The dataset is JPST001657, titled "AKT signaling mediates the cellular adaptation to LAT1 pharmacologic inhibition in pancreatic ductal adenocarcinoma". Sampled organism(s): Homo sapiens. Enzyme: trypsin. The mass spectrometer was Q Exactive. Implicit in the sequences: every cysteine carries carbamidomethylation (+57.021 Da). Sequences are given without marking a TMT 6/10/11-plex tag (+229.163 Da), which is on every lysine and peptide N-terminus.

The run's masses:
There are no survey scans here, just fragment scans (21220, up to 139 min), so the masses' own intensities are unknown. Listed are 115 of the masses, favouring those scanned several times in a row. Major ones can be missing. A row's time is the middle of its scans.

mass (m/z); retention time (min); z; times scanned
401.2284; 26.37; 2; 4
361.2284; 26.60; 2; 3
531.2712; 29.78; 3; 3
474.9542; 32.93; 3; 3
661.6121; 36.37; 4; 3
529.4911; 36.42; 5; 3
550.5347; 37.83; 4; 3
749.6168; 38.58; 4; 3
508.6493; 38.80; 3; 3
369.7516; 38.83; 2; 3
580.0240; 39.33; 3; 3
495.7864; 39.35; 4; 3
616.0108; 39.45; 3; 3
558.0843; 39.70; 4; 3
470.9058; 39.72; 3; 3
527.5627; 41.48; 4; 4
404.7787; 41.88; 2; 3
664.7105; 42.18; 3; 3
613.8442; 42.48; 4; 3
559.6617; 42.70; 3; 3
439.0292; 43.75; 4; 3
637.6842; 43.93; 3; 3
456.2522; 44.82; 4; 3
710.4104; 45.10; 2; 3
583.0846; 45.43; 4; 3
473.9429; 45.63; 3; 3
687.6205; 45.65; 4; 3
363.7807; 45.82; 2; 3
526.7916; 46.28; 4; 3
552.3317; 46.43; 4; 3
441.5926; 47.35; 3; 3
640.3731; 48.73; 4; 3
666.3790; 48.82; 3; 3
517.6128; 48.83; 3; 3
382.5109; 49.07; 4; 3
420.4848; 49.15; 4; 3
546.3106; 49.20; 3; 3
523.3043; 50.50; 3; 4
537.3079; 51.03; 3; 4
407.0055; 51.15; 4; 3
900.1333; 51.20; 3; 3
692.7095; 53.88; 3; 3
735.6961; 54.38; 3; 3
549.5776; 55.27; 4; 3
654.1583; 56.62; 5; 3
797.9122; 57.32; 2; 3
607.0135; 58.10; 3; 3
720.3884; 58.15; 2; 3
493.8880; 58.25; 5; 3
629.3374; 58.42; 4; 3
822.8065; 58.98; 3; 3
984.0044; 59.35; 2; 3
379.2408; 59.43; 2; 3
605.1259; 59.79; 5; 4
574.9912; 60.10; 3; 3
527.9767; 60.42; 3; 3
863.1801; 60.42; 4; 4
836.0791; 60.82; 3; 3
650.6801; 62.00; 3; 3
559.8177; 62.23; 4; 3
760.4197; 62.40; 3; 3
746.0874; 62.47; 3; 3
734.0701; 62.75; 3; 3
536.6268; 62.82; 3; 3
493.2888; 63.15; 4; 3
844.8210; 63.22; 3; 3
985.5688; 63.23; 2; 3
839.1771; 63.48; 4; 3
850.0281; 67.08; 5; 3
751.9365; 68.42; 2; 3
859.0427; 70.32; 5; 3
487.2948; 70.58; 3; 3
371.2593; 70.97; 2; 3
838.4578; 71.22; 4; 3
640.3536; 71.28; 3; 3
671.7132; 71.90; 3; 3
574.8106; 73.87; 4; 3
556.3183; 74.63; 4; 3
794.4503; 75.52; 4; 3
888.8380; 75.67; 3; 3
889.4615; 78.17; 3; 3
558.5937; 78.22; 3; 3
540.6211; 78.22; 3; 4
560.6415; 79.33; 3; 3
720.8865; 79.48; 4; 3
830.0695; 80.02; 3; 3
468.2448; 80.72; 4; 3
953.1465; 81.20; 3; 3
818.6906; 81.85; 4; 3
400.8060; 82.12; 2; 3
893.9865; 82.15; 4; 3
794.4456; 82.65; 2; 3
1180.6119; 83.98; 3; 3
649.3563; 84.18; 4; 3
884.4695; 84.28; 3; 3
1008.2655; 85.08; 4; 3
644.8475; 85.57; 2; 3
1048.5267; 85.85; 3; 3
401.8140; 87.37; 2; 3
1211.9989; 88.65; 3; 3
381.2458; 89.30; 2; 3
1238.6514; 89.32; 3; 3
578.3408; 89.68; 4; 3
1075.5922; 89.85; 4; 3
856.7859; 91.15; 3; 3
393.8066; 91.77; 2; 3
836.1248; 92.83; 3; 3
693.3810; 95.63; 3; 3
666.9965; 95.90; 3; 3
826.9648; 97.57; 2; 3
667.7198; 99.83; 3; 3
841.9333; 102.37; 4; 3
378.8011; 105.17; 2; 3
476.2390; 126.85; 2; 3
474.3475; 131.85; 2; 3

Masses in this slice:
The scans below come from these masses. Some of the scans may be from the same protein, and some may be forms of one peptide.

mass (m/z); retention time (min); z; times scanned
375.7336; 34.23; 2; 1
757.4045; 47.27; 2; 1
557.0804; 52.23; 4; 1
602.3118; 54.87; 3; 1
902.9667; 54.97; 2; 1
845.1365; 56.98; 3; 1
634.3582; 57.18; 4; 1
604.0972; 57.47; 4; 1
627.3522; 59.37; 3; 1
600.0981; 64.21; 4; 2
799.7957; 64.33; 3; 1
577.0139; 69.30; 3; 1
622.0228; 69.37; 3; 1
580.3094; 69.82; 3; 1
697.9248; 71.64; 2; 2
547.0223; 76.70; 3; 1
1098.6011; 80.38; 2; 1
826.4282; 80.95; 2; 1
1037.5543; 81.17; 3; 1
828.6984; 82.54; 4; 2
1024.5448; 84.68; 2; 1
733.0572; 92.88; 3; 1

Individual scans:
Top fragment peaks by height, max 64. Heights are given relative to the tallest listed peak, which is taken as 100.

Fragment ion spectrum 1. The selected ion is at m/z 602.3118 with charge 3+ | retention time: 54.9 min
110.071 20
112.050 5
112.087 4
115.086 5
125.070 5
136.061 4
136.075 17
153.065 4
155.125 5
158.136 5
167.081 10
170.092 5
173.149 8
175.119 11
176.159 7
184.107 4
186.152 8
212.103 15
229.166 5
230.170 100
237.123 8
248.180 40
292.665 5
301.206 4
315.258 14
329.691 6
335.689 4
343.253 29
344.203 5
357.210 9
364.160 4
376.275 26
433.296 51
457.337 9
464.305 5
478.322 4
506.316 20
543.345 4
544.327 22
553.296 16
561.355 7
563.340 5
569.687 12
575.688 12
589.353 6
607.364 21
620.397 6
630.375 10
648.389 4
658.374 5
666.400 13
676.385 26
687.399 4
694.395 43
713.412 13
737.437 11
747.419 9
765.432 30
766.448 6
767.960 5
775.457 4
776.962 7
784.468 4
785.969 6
Proposed peptide: LYTSAPNT(ph)SQGK, moderate, 75%; alternatively LYTSAPNTS(ph)QGK, very low, 25%
Protein: Deoxynucleotidyltransferase terminal-interacting protein 2 (DNTTIP2, Q5QJE6)
Annotation (best match):
| m/z | ion |
|---|---|
| 376.275 | y1 |
| 433.296 | y2 |
| 561.355 | y3 |
| 648.389 | y4 |
| 343.253 | b1 |
| 506.316 | b2 |
| 607.364 | b3 |
| 694.395 | b4 |
| 765.432 | b5 |
| 543.345 | y3-H2O |
| 544.327 | y3-NH3 |
| 630.375 | y4-H2O |
| 589.353 | b3-H2O |
| 676.385 | b4-H2O |
| 747.419 | b5-H2O |
| 315.258 | a1 |
| 478.322 | a2 |
| 666.400 | a4 |
| 737.437 | a5 |
| 184.107 | internal PN-CO |
| 212.103 | internal PN |
| 136.075 | imm Y |
| 230.170 | intact tag |

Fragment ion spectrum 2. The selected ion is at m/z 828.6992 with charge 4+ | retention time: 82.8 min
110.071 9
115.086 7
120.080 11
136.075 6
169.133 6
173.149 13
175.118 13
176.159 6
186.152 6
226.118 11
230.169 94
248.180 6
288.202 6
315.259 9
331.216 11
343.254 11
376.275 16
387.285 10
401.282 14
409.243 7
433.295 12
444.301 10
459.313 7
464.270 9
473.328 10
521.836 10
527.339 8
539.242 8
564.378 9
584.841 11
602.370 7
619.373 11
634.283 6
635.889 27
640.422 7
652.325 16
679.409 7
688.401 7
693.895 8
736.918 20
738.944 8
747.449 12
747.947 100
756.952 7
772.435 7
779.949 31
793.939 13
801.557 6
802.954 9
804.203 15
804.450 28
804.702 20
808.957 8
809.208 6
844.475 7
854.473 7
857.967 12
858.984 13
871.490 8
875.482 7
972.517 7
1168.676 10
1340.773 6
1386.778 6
Proposed peptide: unknown

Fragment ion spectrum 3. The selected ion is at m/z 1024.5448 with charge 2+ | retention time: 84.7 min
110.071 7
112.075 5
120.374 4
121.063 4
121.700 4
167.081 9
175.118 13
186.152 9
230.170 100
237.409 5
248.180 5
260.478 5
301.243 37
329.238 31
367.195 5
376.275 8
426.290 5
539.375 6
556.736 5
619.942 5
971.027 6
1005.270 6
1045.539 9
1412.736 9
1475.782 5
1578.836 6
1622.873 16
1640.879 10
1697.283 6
Proposed peptide: VPLPSLS(ph)PTMQAGTIAR, low, 55%; alternatively VPLPS(ph)LSPTMQAGTIAR, very low, 30%
Protein: Dihydrolipoyllysine-residue acetyltransferase component of pyruvate dehydrogenase complex, mitochondrial (DLAT, P10515)
Annotation (best match):
| m/z | ion |
|---|---|
| 175.118 | y1 |
| 1045.539 | y10 |
| 329.238 | b1 |
| 426.290 | b2 |
| 539.375 | b3 |
| 301.243 | a1 |
| 230.170 | intact tag |

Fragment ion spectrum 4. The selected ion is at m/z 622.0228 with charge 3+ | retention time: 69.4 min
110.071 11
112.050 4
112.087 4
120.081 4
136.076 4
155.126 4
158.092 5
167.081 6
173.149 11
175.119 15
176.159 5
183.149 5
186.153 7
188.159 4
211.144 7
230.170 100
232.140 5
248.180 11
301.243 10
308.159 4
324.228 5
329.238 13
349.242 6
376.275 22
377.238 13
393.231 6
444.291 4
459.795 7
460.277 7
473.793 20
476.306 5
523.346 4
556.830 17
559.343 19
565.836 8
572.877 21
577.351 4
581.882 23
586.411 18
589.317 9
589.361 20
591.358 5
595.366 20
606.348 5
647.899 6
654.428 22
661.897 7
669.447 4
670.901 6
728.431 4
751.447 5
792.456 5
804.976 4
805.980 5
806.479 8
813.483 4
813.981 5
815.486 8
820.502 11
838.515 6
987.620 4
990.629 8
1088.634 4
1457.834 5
Proposed peptide: VMEKPS(ph)PLLVGR, very high, 99%
Protein: Ras GTPase-activating protein-binding protein 1 (G3BP1, Q13283) (or a close relative)
Annotation:
| m/z | ion |
|---|---|
| 175.119 | y1 |
| 232.140 | y2 |
| 444.291 | y4 |
| 654.428 | y6 |
| 329.238 | b1 |
| 460.277 | b2 |
| 589.317 | b3 |
| 473.793 | b4(2+) |
| 158.092 | y1-NH3 |
| 820.502 | y8-H3PO4 |
| 556.830 | b6-H3PO4(2+) |
| 661.897 | b8-H3PO4(2+) |
| 301.243 | a1 |
| 589.361 | parent-H3PO4(3+) |
| 324.228 | internal PLL |
| 112.087 | imm R-NH3 |
| 230.170 | intact tag |

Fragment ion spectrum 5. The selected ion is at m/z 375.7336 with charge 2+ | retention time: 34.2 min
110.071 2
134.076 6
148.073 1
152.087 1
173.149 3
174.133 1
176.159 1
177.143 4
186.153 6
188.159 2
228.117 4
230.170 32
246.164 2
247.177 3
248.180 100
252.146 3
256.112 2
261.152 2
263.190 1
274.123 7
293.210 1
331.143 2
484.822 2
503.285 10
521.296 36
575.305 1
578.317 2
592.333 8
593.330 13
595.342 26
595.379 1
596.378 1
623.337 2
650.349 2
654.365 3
Proposed peptide: unassigned

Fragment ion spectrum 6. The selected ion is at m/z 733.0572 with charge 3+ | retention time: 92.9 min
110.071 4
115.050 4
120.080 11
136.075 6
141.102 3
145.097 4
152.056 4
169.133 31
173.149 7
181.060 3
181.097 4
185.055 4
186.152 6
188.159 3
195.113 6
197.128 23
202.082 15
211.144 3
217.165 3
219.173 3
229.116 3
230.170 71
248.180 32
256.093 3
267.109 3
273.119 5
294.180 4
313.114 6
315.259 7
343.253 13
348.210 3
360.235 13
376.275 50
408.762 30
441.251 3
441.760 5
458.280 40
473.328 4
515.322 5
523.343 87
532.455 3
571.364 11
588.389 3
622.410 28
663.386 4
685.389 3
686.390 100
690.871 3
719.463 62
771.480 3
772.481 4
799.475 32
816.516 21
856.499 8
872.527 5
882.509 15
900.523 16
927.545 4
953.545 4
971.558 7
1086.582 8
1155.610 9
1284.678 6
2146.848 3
Proposed peptide: LDLDLTADS(ph)QPPVFK, very high, 99%
Protein: Transcription intermediary factor 1-beta (TRIM28, Q13263)
Annotation:
| m/z | ion |
|---|---|
| 376.275 | y1 |
| 523.343 | y2 |
| 622.410 | y3 |
| 719.463 | y4 |
| 360.235 | y4(2+) |
| 816.516 | y5 |
| 408.762 | y5(2+) |
| 343.253 | b1 |
| 458.280 | b2 |
| 571.364 | b3 |
| 686.390 | b4 |
| 799.475 | b5 |
| 900.523 | b6 |
| 971.558 | b7 |
| 1086.582 | b8 |
| 927.545 | y6-NH3 |
| 882.509 | b6-H2O |
| 953.545 | b7-H2O |
| 1155.610 | b9-H3PO4 |
| 315.259 | a1 |
| 771.480 | a5 |
| 872.527 | a6 |
| 169.133 | internal PV-CO |
| 195.113 | internal PP |
| 197.128 | internal PV |
| 229.116 | internal DL |
| 294.180 | internal PPV |
| 441.251 | internal PPVF |
| 120.080 | imm F |
| 230.170 | intact tag |

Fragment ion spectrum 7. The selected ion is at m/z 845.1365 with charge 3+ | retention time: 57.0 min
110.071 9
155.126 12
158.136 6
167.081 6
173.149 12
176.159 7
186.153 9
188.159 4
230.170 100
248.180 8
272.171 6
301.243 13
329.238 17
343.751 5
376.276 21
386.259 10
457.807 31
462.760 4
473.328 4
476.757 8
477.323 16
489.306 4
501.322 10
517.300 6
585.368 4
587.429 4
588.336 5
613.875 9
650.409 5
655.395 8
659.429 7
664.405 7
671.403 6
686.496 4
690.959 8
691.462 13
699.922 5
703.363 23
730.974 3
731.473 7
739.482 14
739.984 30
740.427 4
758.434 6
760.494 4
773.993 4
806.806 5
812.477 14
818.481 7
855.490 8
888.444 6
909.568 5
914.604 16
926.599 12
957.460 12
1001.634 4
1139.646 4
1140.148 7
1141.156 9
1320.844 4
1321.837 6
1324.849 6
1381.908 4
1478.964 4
Proposed peptide: VKLDSPAGTALS(ph)PSGHTK, very high, 98%
Protein: Pyrroline-5-carboxylate reductase 1, mitochondrial (PYCR1, P32322)
Annotation:
| m/z | ion |
|---|---|
| 376.276 | y1 |
| 477.323 | y2 |
| 671.403 | y4 |
| 758.434 | y5 |
| 855.490 | y6 |
| 329.238 | b1 |
| 686.496 | b2 |
| 343.751 | b2(2+) |
| 914.604 | b4 |
| 457.807 | b4(2+) |
| 1001.634 | b5 |
| 501.322 | b5(2+) |
| 585.368 | b7(2+) |
| 613.875 | b8(2+) |
| 664.405 | b9(2+) |
| 699.922 | b10(2+) |
| 740.427 | y5-H2O |
| 462.760 | y7-H3PO4(2+) |
| 655.395 | b9-H2O(2+) |
| 301.243 | a1 |
| 812.477 | parent-H3PO4(3+) |
| 110.071 | imm H |
| 230.170 | intact tag |

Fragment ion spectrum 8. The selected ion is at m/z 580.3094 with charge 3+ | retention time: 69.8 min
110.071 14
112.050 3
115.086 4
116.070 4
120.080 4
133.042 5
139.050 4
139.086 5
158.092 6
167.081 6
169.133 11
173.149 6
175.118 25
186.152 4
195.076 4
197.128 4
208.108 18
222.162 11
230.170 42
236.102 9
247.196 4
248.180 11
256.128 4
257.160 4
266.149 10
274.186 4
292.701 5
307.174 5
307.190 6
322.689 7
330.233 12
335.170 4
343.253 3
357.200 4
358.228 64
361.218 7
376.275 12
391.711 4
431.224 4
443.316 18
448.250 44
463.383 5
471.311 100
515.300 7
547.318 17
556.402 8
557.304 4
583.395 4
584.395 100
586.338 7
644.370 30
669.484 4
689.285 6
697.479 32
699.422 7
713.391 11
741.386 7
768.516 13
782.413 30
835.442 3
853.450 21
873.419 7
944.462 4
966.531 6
Proposed peptide: QILIACS(ph)PVSSVR, very high, 99%
Protein: Deoxynucleotidyltransferase terminal-interacting protein 2 (DNTTIP2, Q5QJE6)
Annotation:
| m/z | ion |
|---|---|
| 175.118 | y1 |
| 274.186 | y2 |
| 361.218 | y3 |
| 448.250 | y4 |
| 547.318 | y5 |
| 644.370 | y6 |
| 322.689 | y6(2+) |
| 358.228 | b1 |
| 471.311 | b2 |
| 584.395 | b3 |
| 697.479 | b4 |
| 768.516 | b5 |
| 158.092 | y1-NH3 |
| 257.160 | y2-NH3 |
| 431.224 | y4-NH3 |
| 713.391 | y7-H3PO4 |
| 357.200 | y7-H3PO4(2+) |
| 873.419 | y8-H3PO4 |
| 944.462 | y9-H3PO4 |
| 330.233 | a1 |
| 443.316 | a2 |
| 556.402 | a3 |
| 669.484 | a4 |
| 169.133 | internal PV-CO |
| 197.128 | internal PV |
| 133.042 | imm C(cam) |
| 230.170 | intact tag |

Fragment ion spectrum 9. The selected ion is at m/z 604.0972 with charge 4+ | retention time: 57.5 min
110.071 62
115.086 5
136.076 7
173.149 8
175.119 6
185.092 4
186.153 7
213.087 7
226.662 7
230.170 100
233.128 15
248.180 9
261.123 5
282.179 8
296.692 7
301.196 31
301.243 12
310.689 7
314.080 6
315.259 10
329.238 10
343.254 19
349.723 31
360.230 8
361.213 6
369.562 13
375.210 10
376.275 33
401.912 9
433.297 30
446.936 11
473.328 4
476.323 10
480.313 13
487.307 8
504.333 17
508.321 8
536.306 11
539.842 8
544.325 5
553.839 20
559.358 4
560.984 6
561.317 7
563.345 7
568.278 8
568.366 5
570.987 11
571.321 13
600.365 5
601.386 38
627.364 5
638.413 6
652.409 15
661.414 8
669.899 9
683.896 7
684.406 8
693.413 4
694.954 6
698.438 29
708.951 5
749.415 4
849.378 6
Proposed peptide: VLM(ox)KS(ph)PSPALHPPQK, high, 90%; alternatively VLM(ox)KSPS(ph)PALHPPQK, very low, 10%
Protein: 3'-5' RNA helicase YTHDC2 (YTHDC2, Q9H6S0)
Annotation (best match):
| m/z | ion |
|---|---|
| 376.275 | y1 |
| 504.333 | y2 |
| 601.386 | y3 |
| 301.196 | y3(2+) |
| 698.438 | y4 |
| 349.723 | y4(2+) |
| 329.238 | b1 |
| 487.307 | y2-NH3 |
| 508.321 | b5-H3PO4(2+) |
| 600.365 | b7-H3PO4(2+) |
| 684.406 | b9-H3PO4(2+) |
| 301.243 | a1 |
| 282.179 | internal PAL |
| 110.071 | imm H |
| 230.170 | intact tag |

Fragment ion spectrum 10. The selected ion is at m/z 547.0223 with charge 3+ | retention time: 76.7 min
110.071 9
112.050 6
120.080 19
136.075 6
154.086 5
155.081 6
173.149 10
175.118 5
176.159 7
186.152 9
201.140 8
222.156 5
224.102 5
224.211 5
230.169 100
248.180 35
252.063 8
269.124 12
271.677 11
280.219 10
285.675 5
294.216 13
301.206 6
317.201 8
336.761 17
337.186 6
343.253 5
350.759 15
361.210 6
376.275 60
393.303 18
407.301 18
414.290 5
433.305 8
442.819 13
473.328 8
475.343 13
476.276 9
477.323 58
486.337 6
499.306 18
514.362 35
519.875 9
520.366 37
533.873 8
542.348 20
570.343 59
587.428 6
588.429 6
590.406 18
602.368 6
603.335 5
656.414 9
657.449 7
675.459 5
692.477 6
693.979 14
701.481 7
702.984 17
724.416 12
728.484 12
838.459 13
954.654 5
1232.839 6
Proposed peptide: KLLAS(ph)LVK, very high, 99%
Protein: Transcription intermediary factor 1-beta (TRIM28, Q13263)
Annotation:
| m/z | ion |
|---|---|
| 376.275 | y1 |
| 475.343 | y2 |
| 588.429 | y3 |
| 587.428 | b1 |
| 294.216 | b1(2+) |
| 350.759 | b2(2+) |
| 407.301 | b3(2+) |
| 442.819 | b4(2+) |
| 657.449 | y4-H3PO4 |
| 728.484 | y5-H3PO4 |
| 954.654 | y7-H3PO4 |
| 533.873 | b6-H3PO4(2+) |
| 514.362 | parent-H3PO4(3+) |
| 230.169 | intact tag |

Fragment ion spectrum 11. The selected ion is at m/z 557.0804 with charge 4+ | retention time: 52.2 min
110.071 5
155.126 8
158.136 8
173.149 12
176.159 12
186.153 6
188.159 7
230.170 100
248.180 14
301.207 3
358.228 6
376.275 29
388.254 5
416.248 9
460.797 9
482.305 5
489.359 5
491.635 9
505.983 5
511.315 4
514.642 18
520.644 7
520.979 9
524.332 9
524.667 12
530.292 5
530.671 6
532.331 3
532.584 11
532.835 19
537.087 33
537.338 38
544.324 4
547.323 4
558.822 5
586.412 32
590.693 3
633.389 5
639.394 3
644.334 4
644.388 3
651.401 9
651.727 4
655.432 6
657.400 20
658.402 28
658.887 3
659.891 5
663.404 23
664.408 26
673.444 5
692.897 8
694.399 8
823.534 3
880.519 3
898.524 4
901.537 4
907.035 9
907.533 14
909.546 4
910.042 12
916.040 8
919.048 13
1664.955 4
Proposed peptide: WNNNKKS(ph)PIK, high, 95%
Protein: Deoxynucleotidyltransferase terminal-interacting protein 2 (DNTTIP2, Q5QJE6)
Annotation:
| m/z | ion |
|---|---|
| 376.275 | y1 |
| 489.359 | y2 |
| 586.412 | y3 |
| 416.248 | b1 |
| 530.292 | b2 |
| 644.334 | b3 |
| 491.635 | b6(3+) |
| 655.432 | y4-H3PO4 |
| 547.323 | y5-NH3(2+) |
| 388.254 | a1 |
| 532.584 | parent-H3PO4(4+) |
| 230.170 | intact tag |
| 532.835 | parent-H3PO4(4+) isotope |

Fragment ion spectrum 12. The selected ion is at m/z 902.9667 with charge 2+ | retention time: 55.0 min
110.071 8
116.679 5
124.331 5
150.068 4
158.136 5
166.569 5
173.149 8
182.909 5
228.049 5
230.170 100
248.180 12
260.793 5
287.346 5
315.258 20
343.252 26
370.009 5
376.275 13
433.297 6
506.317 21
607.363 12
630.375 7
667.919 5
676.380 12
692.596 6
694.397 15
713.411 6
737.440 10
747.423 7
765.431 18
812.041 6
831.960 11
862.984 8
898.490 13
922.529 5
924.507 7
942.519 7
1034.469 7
Proposed peptide: LYTSAPNTS(ph)QGK, high, 90%; alternatively LYTSAPNT(ph)SQGK, very low, 10%
Protein: Deoxynucleotidyltransferase terminal-interacting protein 2 (DNTTIP2, Q5QJE6)
Annotation (best match):
| m/z | ion |
|---|---|
| 376.275 | y1 |
| 433.297 | y2 |
| 343.252 | b1 |
| 506.317 | b2 |
| 607.363 | b3 |
| 694.397 | b4 |
| 765.431 | b5 |
| 630.375 | y4-H3PO4 |
| 942.519 | y7-H3PO4 |
| 676.380 | b4-H2O |
| 747.423 | b5-H2O |
| 315.258 | a1 |
| 737.440 | a5 |
| 230.170 | intact tag |

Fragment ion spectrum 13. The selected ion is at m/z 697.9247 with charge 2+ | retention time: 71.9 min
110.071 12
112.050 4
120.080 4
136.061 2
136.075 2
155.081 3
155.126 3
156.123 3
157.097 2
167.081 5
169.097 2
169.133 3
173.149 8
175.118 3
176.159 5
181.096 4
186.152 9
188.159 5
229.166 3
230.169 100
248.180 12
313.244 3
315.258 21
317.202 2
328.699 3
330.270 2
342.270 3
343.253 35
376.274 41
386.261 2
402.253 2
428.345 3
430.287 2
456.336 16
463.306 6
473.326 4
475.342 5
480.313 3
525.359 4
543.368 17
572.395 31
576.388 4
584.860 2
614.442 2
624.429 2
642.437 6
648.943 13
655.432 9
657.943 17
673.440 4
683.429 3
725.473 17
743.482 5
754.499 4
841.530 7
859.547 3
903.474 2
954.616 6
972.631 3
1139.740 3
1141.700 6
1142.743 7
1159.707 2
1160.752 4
Proposed peptide: IISVT(ph)PVK, very high, 99%
Protein: Sister chromatid cohesion protein PDS5 homolog A (PDS5A, Q29RF7)
Annotation:
| m/z | ion |
|---|---|
| 376.274 | y1 |
| 475.342 | y2 |
| 572.395 | y3 |
| 343.253 | b1 |
| 456.336 | b2 |
| 543.368 | b3 |
| 642.437 | b4 |
| 655.432 | y4-H3PO4 |
| 754.499 | y5-H3PO4 |
| 841.530 | y6-H3PO4 |
| 954.616 | y7-H3PO4 |
| 525.359 | b3-H2O |
| 624.429 | b4-H2O |
| 725.473 | b5-H3PO4 |
| 315.258 | a1 |
| 428.345 | a2 |
| 614.442 | a4 |
| 230.169 | intact tag |

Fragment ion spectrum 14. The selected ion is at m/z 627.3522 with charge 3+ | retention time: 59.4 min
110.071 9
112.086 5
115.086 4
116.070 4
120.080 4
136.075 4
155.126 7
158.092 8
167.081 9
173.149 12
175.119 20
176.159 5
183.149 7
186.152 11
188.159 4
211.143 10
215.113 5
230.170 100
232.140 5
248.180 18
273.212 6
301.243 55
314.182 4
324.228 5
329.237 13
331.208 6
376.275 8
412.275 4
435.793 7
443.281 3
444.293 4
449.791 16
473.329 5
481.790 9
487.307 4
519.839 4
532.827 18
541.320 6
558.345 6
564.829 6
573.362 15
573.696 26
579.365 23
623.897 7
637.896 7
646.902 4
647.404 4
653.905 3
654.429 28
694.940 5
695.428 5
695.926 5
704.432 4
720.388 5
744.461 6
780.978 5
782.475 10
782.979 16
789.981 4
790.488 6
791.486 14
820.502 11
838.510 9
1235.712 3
Relative to scan 4, this peptide measures about 15.99 Da heavier. The peaks in common include that scan's b1, y1, y2, y4 and y6. Shifted by that mass, divided by the ion's charge: that scan's b4(2+) to 481.790.
Proposed peptide: VM(ox)EKPS(ph)PLLVGR, very high, 99%
Protein: Ras GTPase-activating protein-binding protein 1 (G3BP1, Q13283) (or a close relative)
Annotation:
| m/z | ion |
|---|---|
| 175.119 | y1 |
| 232.140 | y2 |
| 331.208 | y3 |
| 444.293 | y4 |
| 654.429 | y6 |
| 329.237 | b1 |
| 481.790 | b4(2+) |
| 158.092 | y1-NH3 |
| 215.113 | y2-NH3 |
| 314.182 | y3-NH3 |
| 820.502 | y8-H3PO4 |
| 653.905 | y10-H3PO4(2+) |
| 412.275 | b2-CH4SO |
| 541.320 | b3-CH4SO |
| 564.829 | b6-H3PO4(2+) |
| 301.243 | a1 |
| 324.228 | internal PLL |
| 112.086 | imm R-NH3 |
| 230.170 | intact tag |

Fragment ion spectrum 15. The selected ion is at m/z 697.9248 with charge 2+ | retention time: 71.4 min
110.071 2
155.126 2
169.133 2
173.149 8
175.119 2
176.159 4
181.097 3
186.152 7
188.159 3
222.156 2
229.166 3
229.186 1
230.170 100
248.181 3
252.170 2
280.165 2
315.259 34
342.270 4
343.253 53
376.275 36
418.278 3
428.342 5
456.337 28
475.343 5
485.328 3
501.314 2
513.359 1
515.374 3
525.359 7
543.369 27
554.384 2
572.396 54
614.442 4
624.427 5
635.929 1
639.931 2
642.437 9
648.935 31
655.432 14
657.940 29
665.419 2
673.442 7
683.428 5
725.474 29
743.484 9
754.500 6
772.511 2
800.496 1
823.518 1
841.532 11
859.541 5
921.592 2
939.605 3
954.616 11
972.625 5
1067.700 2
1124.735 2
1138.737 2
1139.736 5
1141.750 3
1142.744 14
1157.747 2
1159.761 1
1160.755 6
Same precursor as scan 13. Shared peaks include that scan's b1, b2, b3, b4, y1, y2 and y3.
Proposed peptide: IISVT(ph)PVK, very high, 98%
Protein: Sister chromatid cohesion protein PDS5 homolog A (PDS5A, Q29RF7)
Annotation:
| m/z | ion |
|---|---|
| 376.275 | y1 |
| 475.343 | y2 |
| 572.396 | y3 |
| 343.253 | b1 |
| 456.337 | b2 |
| 543.369 | b3 |
| 642.437 | b4 |
| 554.384 | y3-H2O |
| 655.432 | y4-H3PO4 |
| 754.500 | y5-H3PO4 |
| 841.532 | y6-H3PO4 |
| 954.616 | y7-H3PO4 |
| 525.359 | b3-H2O |
| 624.427 | b4-H2O |
| 725.474 | b5-H3PO4 |
| 921.592 | b7-H3PO4 |
| 315.259 | a1 |
| 428.342 | a2 |
| 515.374 | a3 |
| 614.442 | a4 |
| 648.935 | parent-H3PO4(2+) |
| 230.170 | intact tag |

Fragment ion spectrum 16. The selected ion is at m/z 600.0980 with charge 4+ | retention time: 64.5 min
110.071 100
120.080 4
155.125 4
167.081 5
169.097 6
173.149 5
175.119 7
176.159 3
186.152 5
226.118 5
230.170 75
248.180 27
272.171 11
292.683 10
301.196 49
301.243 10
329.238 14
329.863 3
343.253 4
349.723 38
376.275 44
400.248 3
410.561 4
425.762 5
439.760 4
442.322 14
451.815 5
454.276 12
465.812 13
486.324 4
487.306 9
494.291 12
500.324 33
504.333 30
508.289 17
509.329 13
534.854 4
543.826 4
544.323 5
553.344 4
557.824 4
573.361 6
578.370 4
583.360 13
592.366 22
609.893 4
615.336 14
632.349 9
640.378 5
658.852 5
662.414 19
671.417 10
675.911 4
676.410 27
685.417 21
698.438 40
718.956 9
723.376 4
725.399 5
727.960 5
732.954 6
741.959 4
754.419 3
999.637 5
Against scan 9, this peptide measures about 16.00 Da lighter. Recurring here: scan 9's b1, y1, y2, y3(2+), y4 and y4(2+).
Proposed peptide: VLMKSPS(ph)PALHPPQK, low, 50%; alternatively VLMKS(ph)PSPALHPPQK, low, 50%
Protein: 3'-5' RNA helicase YTHDC2 (YTHDC2, Q9H6S0)
Annotation (best match):
| m/z | ion |
|---|---|
| 376.275 | y1 |
| 504.333 | y2 |
| 301.196 | y3(2+) |
| 698.438 | y4 |
| 349.723 | y4(2+) |
| 329.238 | b1 |
| 442.322 | b2 |
| 573.361 | b3 |
| 465.812 | b4(2+) |
| 509.329 | b5(2+) |
| 725.399 | b9(2+) |
| 486.324 | y2-H2O |
| 487.306 | y2-NH3 |
| 292.683 | y3-NH3(2+) |
| 999.637 | b5-H2O |
| 500.324 | b5-H2O(2+) |
| 592.366 | b7-H3PO4(2+) |
| 632.349 | b7-H2O(2+) |
| 676.410 | b9-H3PO4(2+) |
| 732.954 | b10-H3PO4(2+) |
| 301.243 | a1 |
| 169.097 | internal PA |
| 226.118 | internal PQ |
| 110.071 | imm H |
| 230.170 | intact tag |

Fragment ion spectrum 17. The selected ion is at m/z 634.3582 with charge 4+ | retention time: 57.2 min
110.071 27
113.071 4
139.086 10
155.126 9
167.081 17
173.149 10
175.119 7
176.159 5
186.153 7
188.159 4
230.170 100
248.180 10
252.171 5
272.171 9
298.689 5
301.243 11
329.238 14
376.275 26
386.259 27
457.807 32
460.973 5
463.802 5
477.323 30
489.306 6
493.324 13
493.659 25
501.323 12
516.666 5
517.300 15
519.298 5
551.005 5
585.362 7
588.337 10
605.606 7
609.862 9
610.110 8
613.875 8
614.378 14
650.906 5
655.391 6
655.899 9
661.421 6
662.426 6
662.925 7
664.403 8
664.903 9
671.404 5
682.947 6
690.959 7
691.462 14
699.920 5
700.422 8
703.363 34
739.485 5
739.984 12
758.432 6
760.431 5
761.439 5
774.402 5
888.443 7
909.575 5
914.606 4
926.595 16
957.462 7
Proposed peptide: VKLDSPAGTALS(ph)PSGHTK isolated at M+1, high, 95%
Protein: Pyrroline-5-carboxylate reductase 1, mitochondrial (PYCR1, P32322)
Annotation:
| m/z | ion |
|---|---|
| 376.275 | y1 |
| 477.323 | y2 |
| 614.378 | y3 |
| 671.404 | y4 |
| 758.432 | y5 |
| 329.238 | b1 |
| 914.606 | b4 |
| 457.807 | b4(2+) |
| 501.323 | b5(2+) |
| 585.362 | b7(2+) |
| 613.875 | b8(2+) |
| 664.403 | b9(2+) |
| 699.920 | b10(2+) |
| 298.689 | y3-H2O(2+) |
| 519.298 | y8-H3PO4(2+) |
| 655.391 | b9-H2O(2+) |
| 301.243 | a1 |
| 110.071 | imm H |
| 230.170 | intact tag |
| 655.899 | b9-H2O(2+) isotope |
| 664.903 | b9(2+) isotope |
| 700.422 | b10(2+) isotope |

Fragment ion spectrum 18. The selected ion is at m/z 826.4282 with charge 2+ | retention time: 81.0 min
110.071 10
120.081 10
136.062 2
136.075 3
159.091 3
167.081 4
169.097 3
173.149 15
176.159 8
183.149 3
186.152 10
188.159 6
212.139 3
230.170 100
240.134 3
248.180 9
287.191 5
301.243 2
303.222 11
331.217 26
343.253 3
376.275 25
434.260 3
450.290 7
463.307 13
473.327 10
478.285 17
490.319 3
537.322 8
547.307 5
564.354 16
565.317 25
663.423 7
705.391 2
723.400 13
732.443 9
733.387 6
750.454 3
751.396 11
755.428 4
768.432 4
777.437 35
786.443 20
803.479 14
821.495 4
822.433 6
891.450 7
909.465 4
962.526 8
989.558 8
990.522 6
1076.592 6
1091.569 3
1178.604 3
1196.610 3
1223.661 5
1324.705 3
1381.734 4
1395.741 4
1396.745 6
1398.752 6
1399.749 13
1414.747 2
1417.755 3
Proposed peptide: TFSWAS(ph)VTSK, very high, 99%
Protein: Ras GTPase-activating protein-binding protein 1 (G3BP1, Q13283)
Annotation:
| m/z | ion |
|---|---|
| 376.275 | y1 |
| 463.307 | y2 |
| 564.354 | y3 |
| 663.423 | y4 |
| 331.217 | b1 |
| 478.285 | b2 |
| 565.317 | b3 |
| 751.396 | b4 |
| 822.433 | b5 |
| 732.443 | y5-H3PO4 |
| 803.479 | y6-H3PO4 |
| 989.558 | y7-H3PO4 |
| 1076.592 | y8-H3PO4 |
| 1223.661 | y9-H3PO4 |
| 547.307 | b3-H2O |
| 733.387 | b4-H2O |
| 891.450 | b6-H3PO4 |
| 990.522 | b7-H3PO4 |
| 1091.569 | b8-H3PO4 |
| 1178.604 | b9-H3PO4 |
| 303.222 | a1 |
| 450.290 | a2 |
| 537.322 | a3 |
| 723.400 | a4 |
| 777.437 | parent-H3PO4(2+) |
| 120.081 | imm F |
| 159.091 | imm W |
| 230.170 | intact tag |

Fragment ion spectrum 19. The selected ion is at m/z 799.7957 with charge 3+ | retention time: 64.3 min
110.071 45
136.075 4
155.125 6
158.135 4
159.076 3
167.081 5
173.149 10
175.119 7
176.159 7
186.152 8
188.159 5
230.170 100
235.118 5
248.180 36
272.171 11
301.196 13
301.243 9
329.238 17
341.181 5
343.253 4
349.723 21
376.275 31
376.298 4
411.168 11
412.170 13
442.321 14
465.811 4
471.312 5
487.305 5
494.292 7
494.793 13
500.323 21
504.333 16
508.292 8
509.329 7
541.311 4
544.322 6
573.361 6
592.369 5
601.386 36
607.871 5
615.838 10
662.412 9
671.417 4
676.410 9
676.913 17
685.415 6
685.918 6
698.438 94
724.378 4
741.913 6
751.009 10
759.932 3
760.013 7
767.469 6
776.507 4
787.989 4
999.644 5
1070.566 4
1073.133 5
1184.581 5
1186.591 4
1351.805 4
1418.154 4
Compared with scan 9, the neutral mass is about 15.99 Da lighter. The peaks in common include scan 9's b1, y1, y2, y3, y3(2+), y4 and y4(2+).
Proposed peptide: VLMKS(ph)PSPALHPPQK, moderate, 80%; alternatively VLMKSPS(ph)PALHPPQK, very low, 15%
Protein: 3'-5' RNA helicase YTHDC2 (YTHDC2, Q9H6S0)
Annotation (best match):
| m/z | ion |
|---|---|
| 376.275 | y1 |
| 504.333 | y2 |
| 601.386 | y3 |
| 301.196 | y3(2+) |
| 698.438 | y4 |
| 349.723 | y4(2+) |
| 329.238 | b1 |
| 442.321 | b2 |
| 573.361 | b3 |
| 465.811 | b4(2+) |
| 487.305 | y2-NH3 |
| 999.644 | b5-H3PO4 |
| 500.323 | b5-H3PO4(2+) |
| 592.369 | b7-H3PO4(2+) |
| 1351.805 | b9-H3PO4 |
| 676.410 | b9-H3PO4(2+) |
| 301.243 | a1 |
| 235.118 | internal HP |
| 110.071 | imm H |
| 230.170 | intact tag |

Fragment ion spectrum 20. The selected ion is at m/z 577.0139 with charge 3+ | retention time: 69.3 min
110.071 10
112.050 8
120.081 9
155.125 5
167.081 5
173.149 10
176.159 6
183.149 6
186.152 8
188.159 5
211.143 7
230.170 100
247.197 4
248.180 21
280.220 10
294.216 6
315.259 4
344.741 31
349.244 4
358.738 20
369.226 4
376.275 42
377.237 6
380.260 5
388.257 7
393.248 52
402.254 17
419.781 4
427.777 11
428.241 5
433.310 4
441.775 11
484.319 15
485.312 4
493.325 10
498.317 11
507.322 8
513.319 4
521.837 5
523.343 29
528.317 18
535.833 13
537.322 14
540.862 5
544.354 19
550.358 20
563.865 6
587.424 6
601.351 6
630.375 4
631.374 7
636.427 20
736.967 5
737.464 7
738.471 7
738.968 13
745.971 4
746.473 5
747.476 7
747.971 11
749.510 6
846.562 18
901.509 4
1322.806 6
Proposed peptide: KES(ph)PLLFK, very high, 99%
Protein: Moesin (MSN, P26038)
Annotation:
| m/z | ion |
|---|---|
| 376.275 | y1 |
| 523.343 | y2 |
| 636.427 | y3 |
| 749.510 | y4 |
| 846.562 | y5 |
| 587.424 | b1 |
| 294.216 | b1(2+) |
| 358.738 | b2(2+) |
| 393.248 | b3-H3PO4(2+) |
| 441.775 | b4-H3PO4(2+) |
| 498.317 | b5-H3PO4(2+) |
| 544.354 | parent-H3PO4(3+) |
| 120.081 | imm F |
| 230.170 | intact tag |

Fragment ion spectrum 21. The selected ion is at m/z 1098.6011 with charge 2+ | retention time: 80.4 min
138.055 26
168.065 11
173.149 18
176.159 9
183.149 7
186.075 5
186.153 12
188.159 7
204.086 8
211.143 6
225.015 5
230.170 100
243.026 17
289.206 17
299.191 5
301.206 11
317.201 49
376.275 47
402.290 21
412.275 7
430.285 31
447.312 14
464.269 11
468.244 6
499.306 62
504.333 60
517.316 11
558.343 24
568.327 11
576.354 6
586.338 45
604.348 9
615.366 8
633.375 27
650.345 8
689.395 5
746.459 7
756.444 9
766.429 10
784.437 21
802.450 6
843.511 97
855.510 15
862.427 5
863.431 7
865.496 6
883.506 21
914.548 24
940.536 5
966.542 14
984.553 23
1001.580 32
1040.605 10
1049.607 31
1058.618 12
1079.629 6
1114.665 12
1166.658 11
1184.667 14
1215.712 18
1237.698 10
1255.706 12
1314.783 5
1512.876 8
Proposed peptide: SLSS(ph)PTVTLSAPLEGAK, moderate, 80%; alternatively SLSSPT(ph)VTLSAPLEGAK, very low, 15%
Protein: E3 ubiquitin-protein ligase NEDD4-like (NEDD4L, Q96PU5)
Annotation (best match):
| m/z | ion |
|---|---|
| 376.275 | y1 |
| 447.312 | y2 |
| 504.333 | y3 |
| 633.375 | y4 |
| 746.459 | y5 |
| 843.511 | y6 |
| 914.548 | y7 |
| 1001.580 | y8 |
| 1114.665 | y9 |
| 1215.712 | y10 |
| 1314.783 | y11 |
| 1512.876 | y13 |
| 317.201 | b1 |
| 430.285 | b2 |
| 517.316 | b3 |
| 615.366 | y4-H2O |
| 412.275 | b2-H2O |
| 499.306 | b3-H2O |
| 586.338 | b4-H3PO4 |
| 784.437 | b6-H3PO4 |
| 883.506 | b7-H3PO4 |
| 984.553 | b8-H3PO4 |
| 1184.667 | b10-H3PO4 |
| 1255.706 | b11-H3PO4 |
| 289.206 | a1 |
| 402.290 | a2 |
| 1049.607 | parent-H3PO4(2+) |
| 183.149 | internal PL-CO |
| 211.143 | internal PL |
| 468.244 | internal PLEGA |
| 230.170 | intact tag |

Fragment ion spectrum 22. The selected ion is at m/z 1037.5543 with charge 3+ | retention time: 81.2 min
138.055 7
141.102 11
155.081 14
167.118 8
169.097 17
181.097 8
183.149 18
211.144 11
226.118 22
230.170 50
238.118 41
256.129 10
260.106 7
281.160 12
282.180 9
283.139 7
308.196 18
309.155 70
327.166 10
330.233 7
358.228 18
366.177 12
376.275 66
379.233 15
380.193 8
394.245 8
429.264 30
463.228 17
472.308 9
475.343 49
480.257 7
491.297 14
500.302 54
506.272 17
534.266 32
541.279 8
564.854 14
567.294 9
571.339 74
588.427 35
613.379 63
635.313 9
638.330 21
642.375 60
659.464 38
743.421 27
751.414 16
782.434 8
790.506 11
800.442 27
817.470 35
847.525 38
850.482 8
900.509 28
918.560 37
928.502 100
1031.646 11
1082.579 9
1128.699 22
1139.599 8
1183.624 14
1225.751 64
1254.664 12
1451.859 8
Proposed peptide: GAAAAATGQPGTAPAGT(ph)PGAPPLAGMAIVK, very high, 99%
Protein: Transcription intermediary factor 1-beta (TRIM28, Q13263)
Annotation:
| m/z | ion |
|---|---|
| 376.275 | y1 |
| 475.343 | y2 |
| 588.427 | y3 |
| 659.464 | y4 |
| 330.233 | y4(2+) |
| 790.506 | y5 |
| 847.525 | y6 |
| 918.560 | y7 |
| 1031.646 | y8 |
| 1128.699 | y9 |
| 564.854 | y9(2+) |
| 1225.751 | y10 |
| 613.379 | y10(2+) |
| 358.228 | b2 |
| 429.264 | b3 |
| 500.302 | b4 |
| 571.339 | b5 |
| 642.375 | b6 |
| 743.421 | b7 |
| 800.442 | b8 |
| 928.502 | b9 |
| 1082.579 | b11 |
| 1183.624 | b12 |
| 1254.664 | b13 |
| 782.434 | b8-H2O |
| 472.308 | a4 |
| 900.509 | a9 |
| 141.102 | internal AP-CO |
| 155.081 | internal PG |
| 169.097 | internal AP |
| 183.149 | internal PL-CO |
| 211.144 | internal PL |
| 226.118 | internal QP |
| 238.118 | internal PGT-H2O |
| 256.129 | internal PGT |
| 260.106 | internal AGM |
| 282.180 | internal PLA |
| 283.139 | internal GQP |
| 308.196 | internal PPL |
| 327.166 | internal PGTA |
| 379.233 | internal APPL |
| 541.279 | internal PLAGMA |
| 567.294 | internal PPLAGM |
| 230.170 | intact tag |

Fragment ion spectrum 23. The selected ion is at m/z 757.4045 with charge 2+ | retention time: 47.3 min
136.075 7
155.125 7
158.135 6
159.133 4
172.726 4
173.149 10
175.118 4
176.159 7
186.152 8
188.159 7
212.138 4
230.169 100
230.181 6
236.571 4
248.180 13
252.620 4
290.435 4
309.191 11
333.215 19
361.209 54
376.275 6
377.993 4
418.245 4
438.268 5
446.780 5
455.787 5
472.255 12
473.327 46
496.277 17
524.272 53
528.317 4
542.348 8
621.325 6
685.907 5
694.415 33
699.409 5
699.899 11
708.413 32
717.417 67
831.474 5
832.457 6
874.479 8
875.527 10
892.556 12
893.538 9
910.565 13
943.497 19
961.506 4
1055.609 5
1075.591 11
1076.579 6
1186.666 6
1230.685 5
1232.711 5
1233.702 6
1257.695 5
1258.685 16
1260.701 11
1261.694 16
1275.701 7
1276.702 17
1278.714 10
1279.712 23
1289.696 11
Proposed peptide: MYPPRS(ph)PK, very high, 99%
Protein: Ataxin-2-like protein (ATXN2L, Q8WWM7)
Annotation:
| m/z | ion |
|---|---|
| 376.275 | y1 |
| 473.327 | y2 |
| 361.209 | b1 |
| 524.272 | b2 |
| 621.325 | b3 |
| 874.479 | b5 |
| 542.348 | y3-H3PO4 |
| 892.556 | y6-H3PO4 |
| 446.780 | y6-H3PO4(2+) |
| 1055.609 | y7-H3PO4 |
| 528.317 | y7-H3PO4(2+) |
| 943.497 | b6-H3PO4 |
| 472.255 | b6-H3PO4(2+) |
| 333.215 | a1 |
| 496.277 | a2 |
| 708.413 | parent-H3PO4(2+) |
| 136.075 | imm Y |
| 230.169 | intact tag |

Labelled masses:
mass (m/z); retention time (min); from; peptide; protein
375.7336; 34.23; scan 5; unlabelled; -
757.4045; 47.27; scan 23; MYPPRS(ph)PK; ATXN2L
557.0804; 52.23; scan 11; WNNNKKS(ph)PIK; DNTTIP2
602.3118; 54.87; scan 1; LYTSAPNT(ph)SQGK (site uncertain); DNTTIP2
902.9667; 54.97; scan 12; LYTSAPNTS(ph)QGK (site uncertain); DNTTIP2
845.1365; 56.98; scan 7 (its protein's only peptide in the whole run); VKLDSPAGTALS(ph)PSGHTK; PYCR1 (rests on one peptide)
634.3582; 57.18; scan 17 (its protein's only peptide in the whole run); VKLDSPAGTALS(ph)PSGHTK isolated at M+1; PYCR1 (rests on one peptide)
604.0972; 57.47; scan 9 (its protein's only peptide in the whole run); VLM(ox)KS(ph)PSPALHPPQK (site uncertain); YTHDC2 (rests on one peptide)
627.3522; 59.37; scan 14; VM(ox)EKPS(ph)PLLVGR; G3BP1 (or a close relative)
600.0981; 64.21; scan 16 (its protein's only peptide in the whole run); VLMKSPS(ph)PALHPPQK (site uncertain); YTHDC2 (rests on one peptide)
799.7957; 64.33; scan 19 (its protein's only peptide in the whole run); VLMKS(ph)PSPALHPPQK (site uncertain); YTHDC2 (rests on one peptide)
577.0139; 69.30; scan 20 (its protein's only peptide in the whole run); KES(ph)PLLFK; MSN (rests on one peptide)
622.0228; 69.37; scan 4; VMEKPS(ph)PLLVGR; G3BP1 (or a close relative)
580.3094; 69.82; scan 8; QILIACS(ph)PVSSVR; DNTTIP2
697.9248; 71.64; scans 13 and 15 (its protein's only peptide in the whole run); IISVT(ph)PVK; PDS5A (rests on one peptide)
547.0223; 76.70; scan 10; KLLAS(ph)LVK; TRIM28
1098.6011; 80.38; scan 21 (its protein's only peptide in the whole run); SLSS(ph)PTVTLSAPLEGAK (site uncertain); NEDD4L (rests on one peptide)
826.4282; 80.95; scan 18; TFSWAS(ph)VTSK; G3BP1
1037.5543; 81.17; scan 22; GAAAAATGQPGTAPAGT(ph)PGAPPLAGMAIVK; TRIM28
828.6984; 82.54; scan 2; unlabelled; -
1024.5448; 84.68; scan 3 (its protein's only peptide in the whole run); VPLPSLS(ph)PTMQAGTIAR (site uncertain); DLAT (rests on one peptide)
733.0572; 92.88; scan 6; LDLDLTADS(ph)QPPVFK; TRIM28

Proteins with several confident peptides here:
- Scans 1, 8, 11 and 12: 3 peptides of Deoxynucleotidyltransferase terminal-interacting protein 2 (DNTTIP2, Q5QJE6). These scans cover residues 111-123, 375-384 and 426-437 of its 756 residues.
- Scans 4, 14 and 18: 2 peptides of Ras GTPase-activating protein-binding protein 1 (G3BP1, Q13283). These scans cover residues 2-13 and 248-257 of its 466 residues. 1 of the peptides could also come from a close relative.
- Scans 6, 10 and 22: 3 peptides of Transcription intermediary factor 1-beta (TRIM28, Q13263). These scans cover residues 254-261, 493-507 and 525-554 of its 835 residues.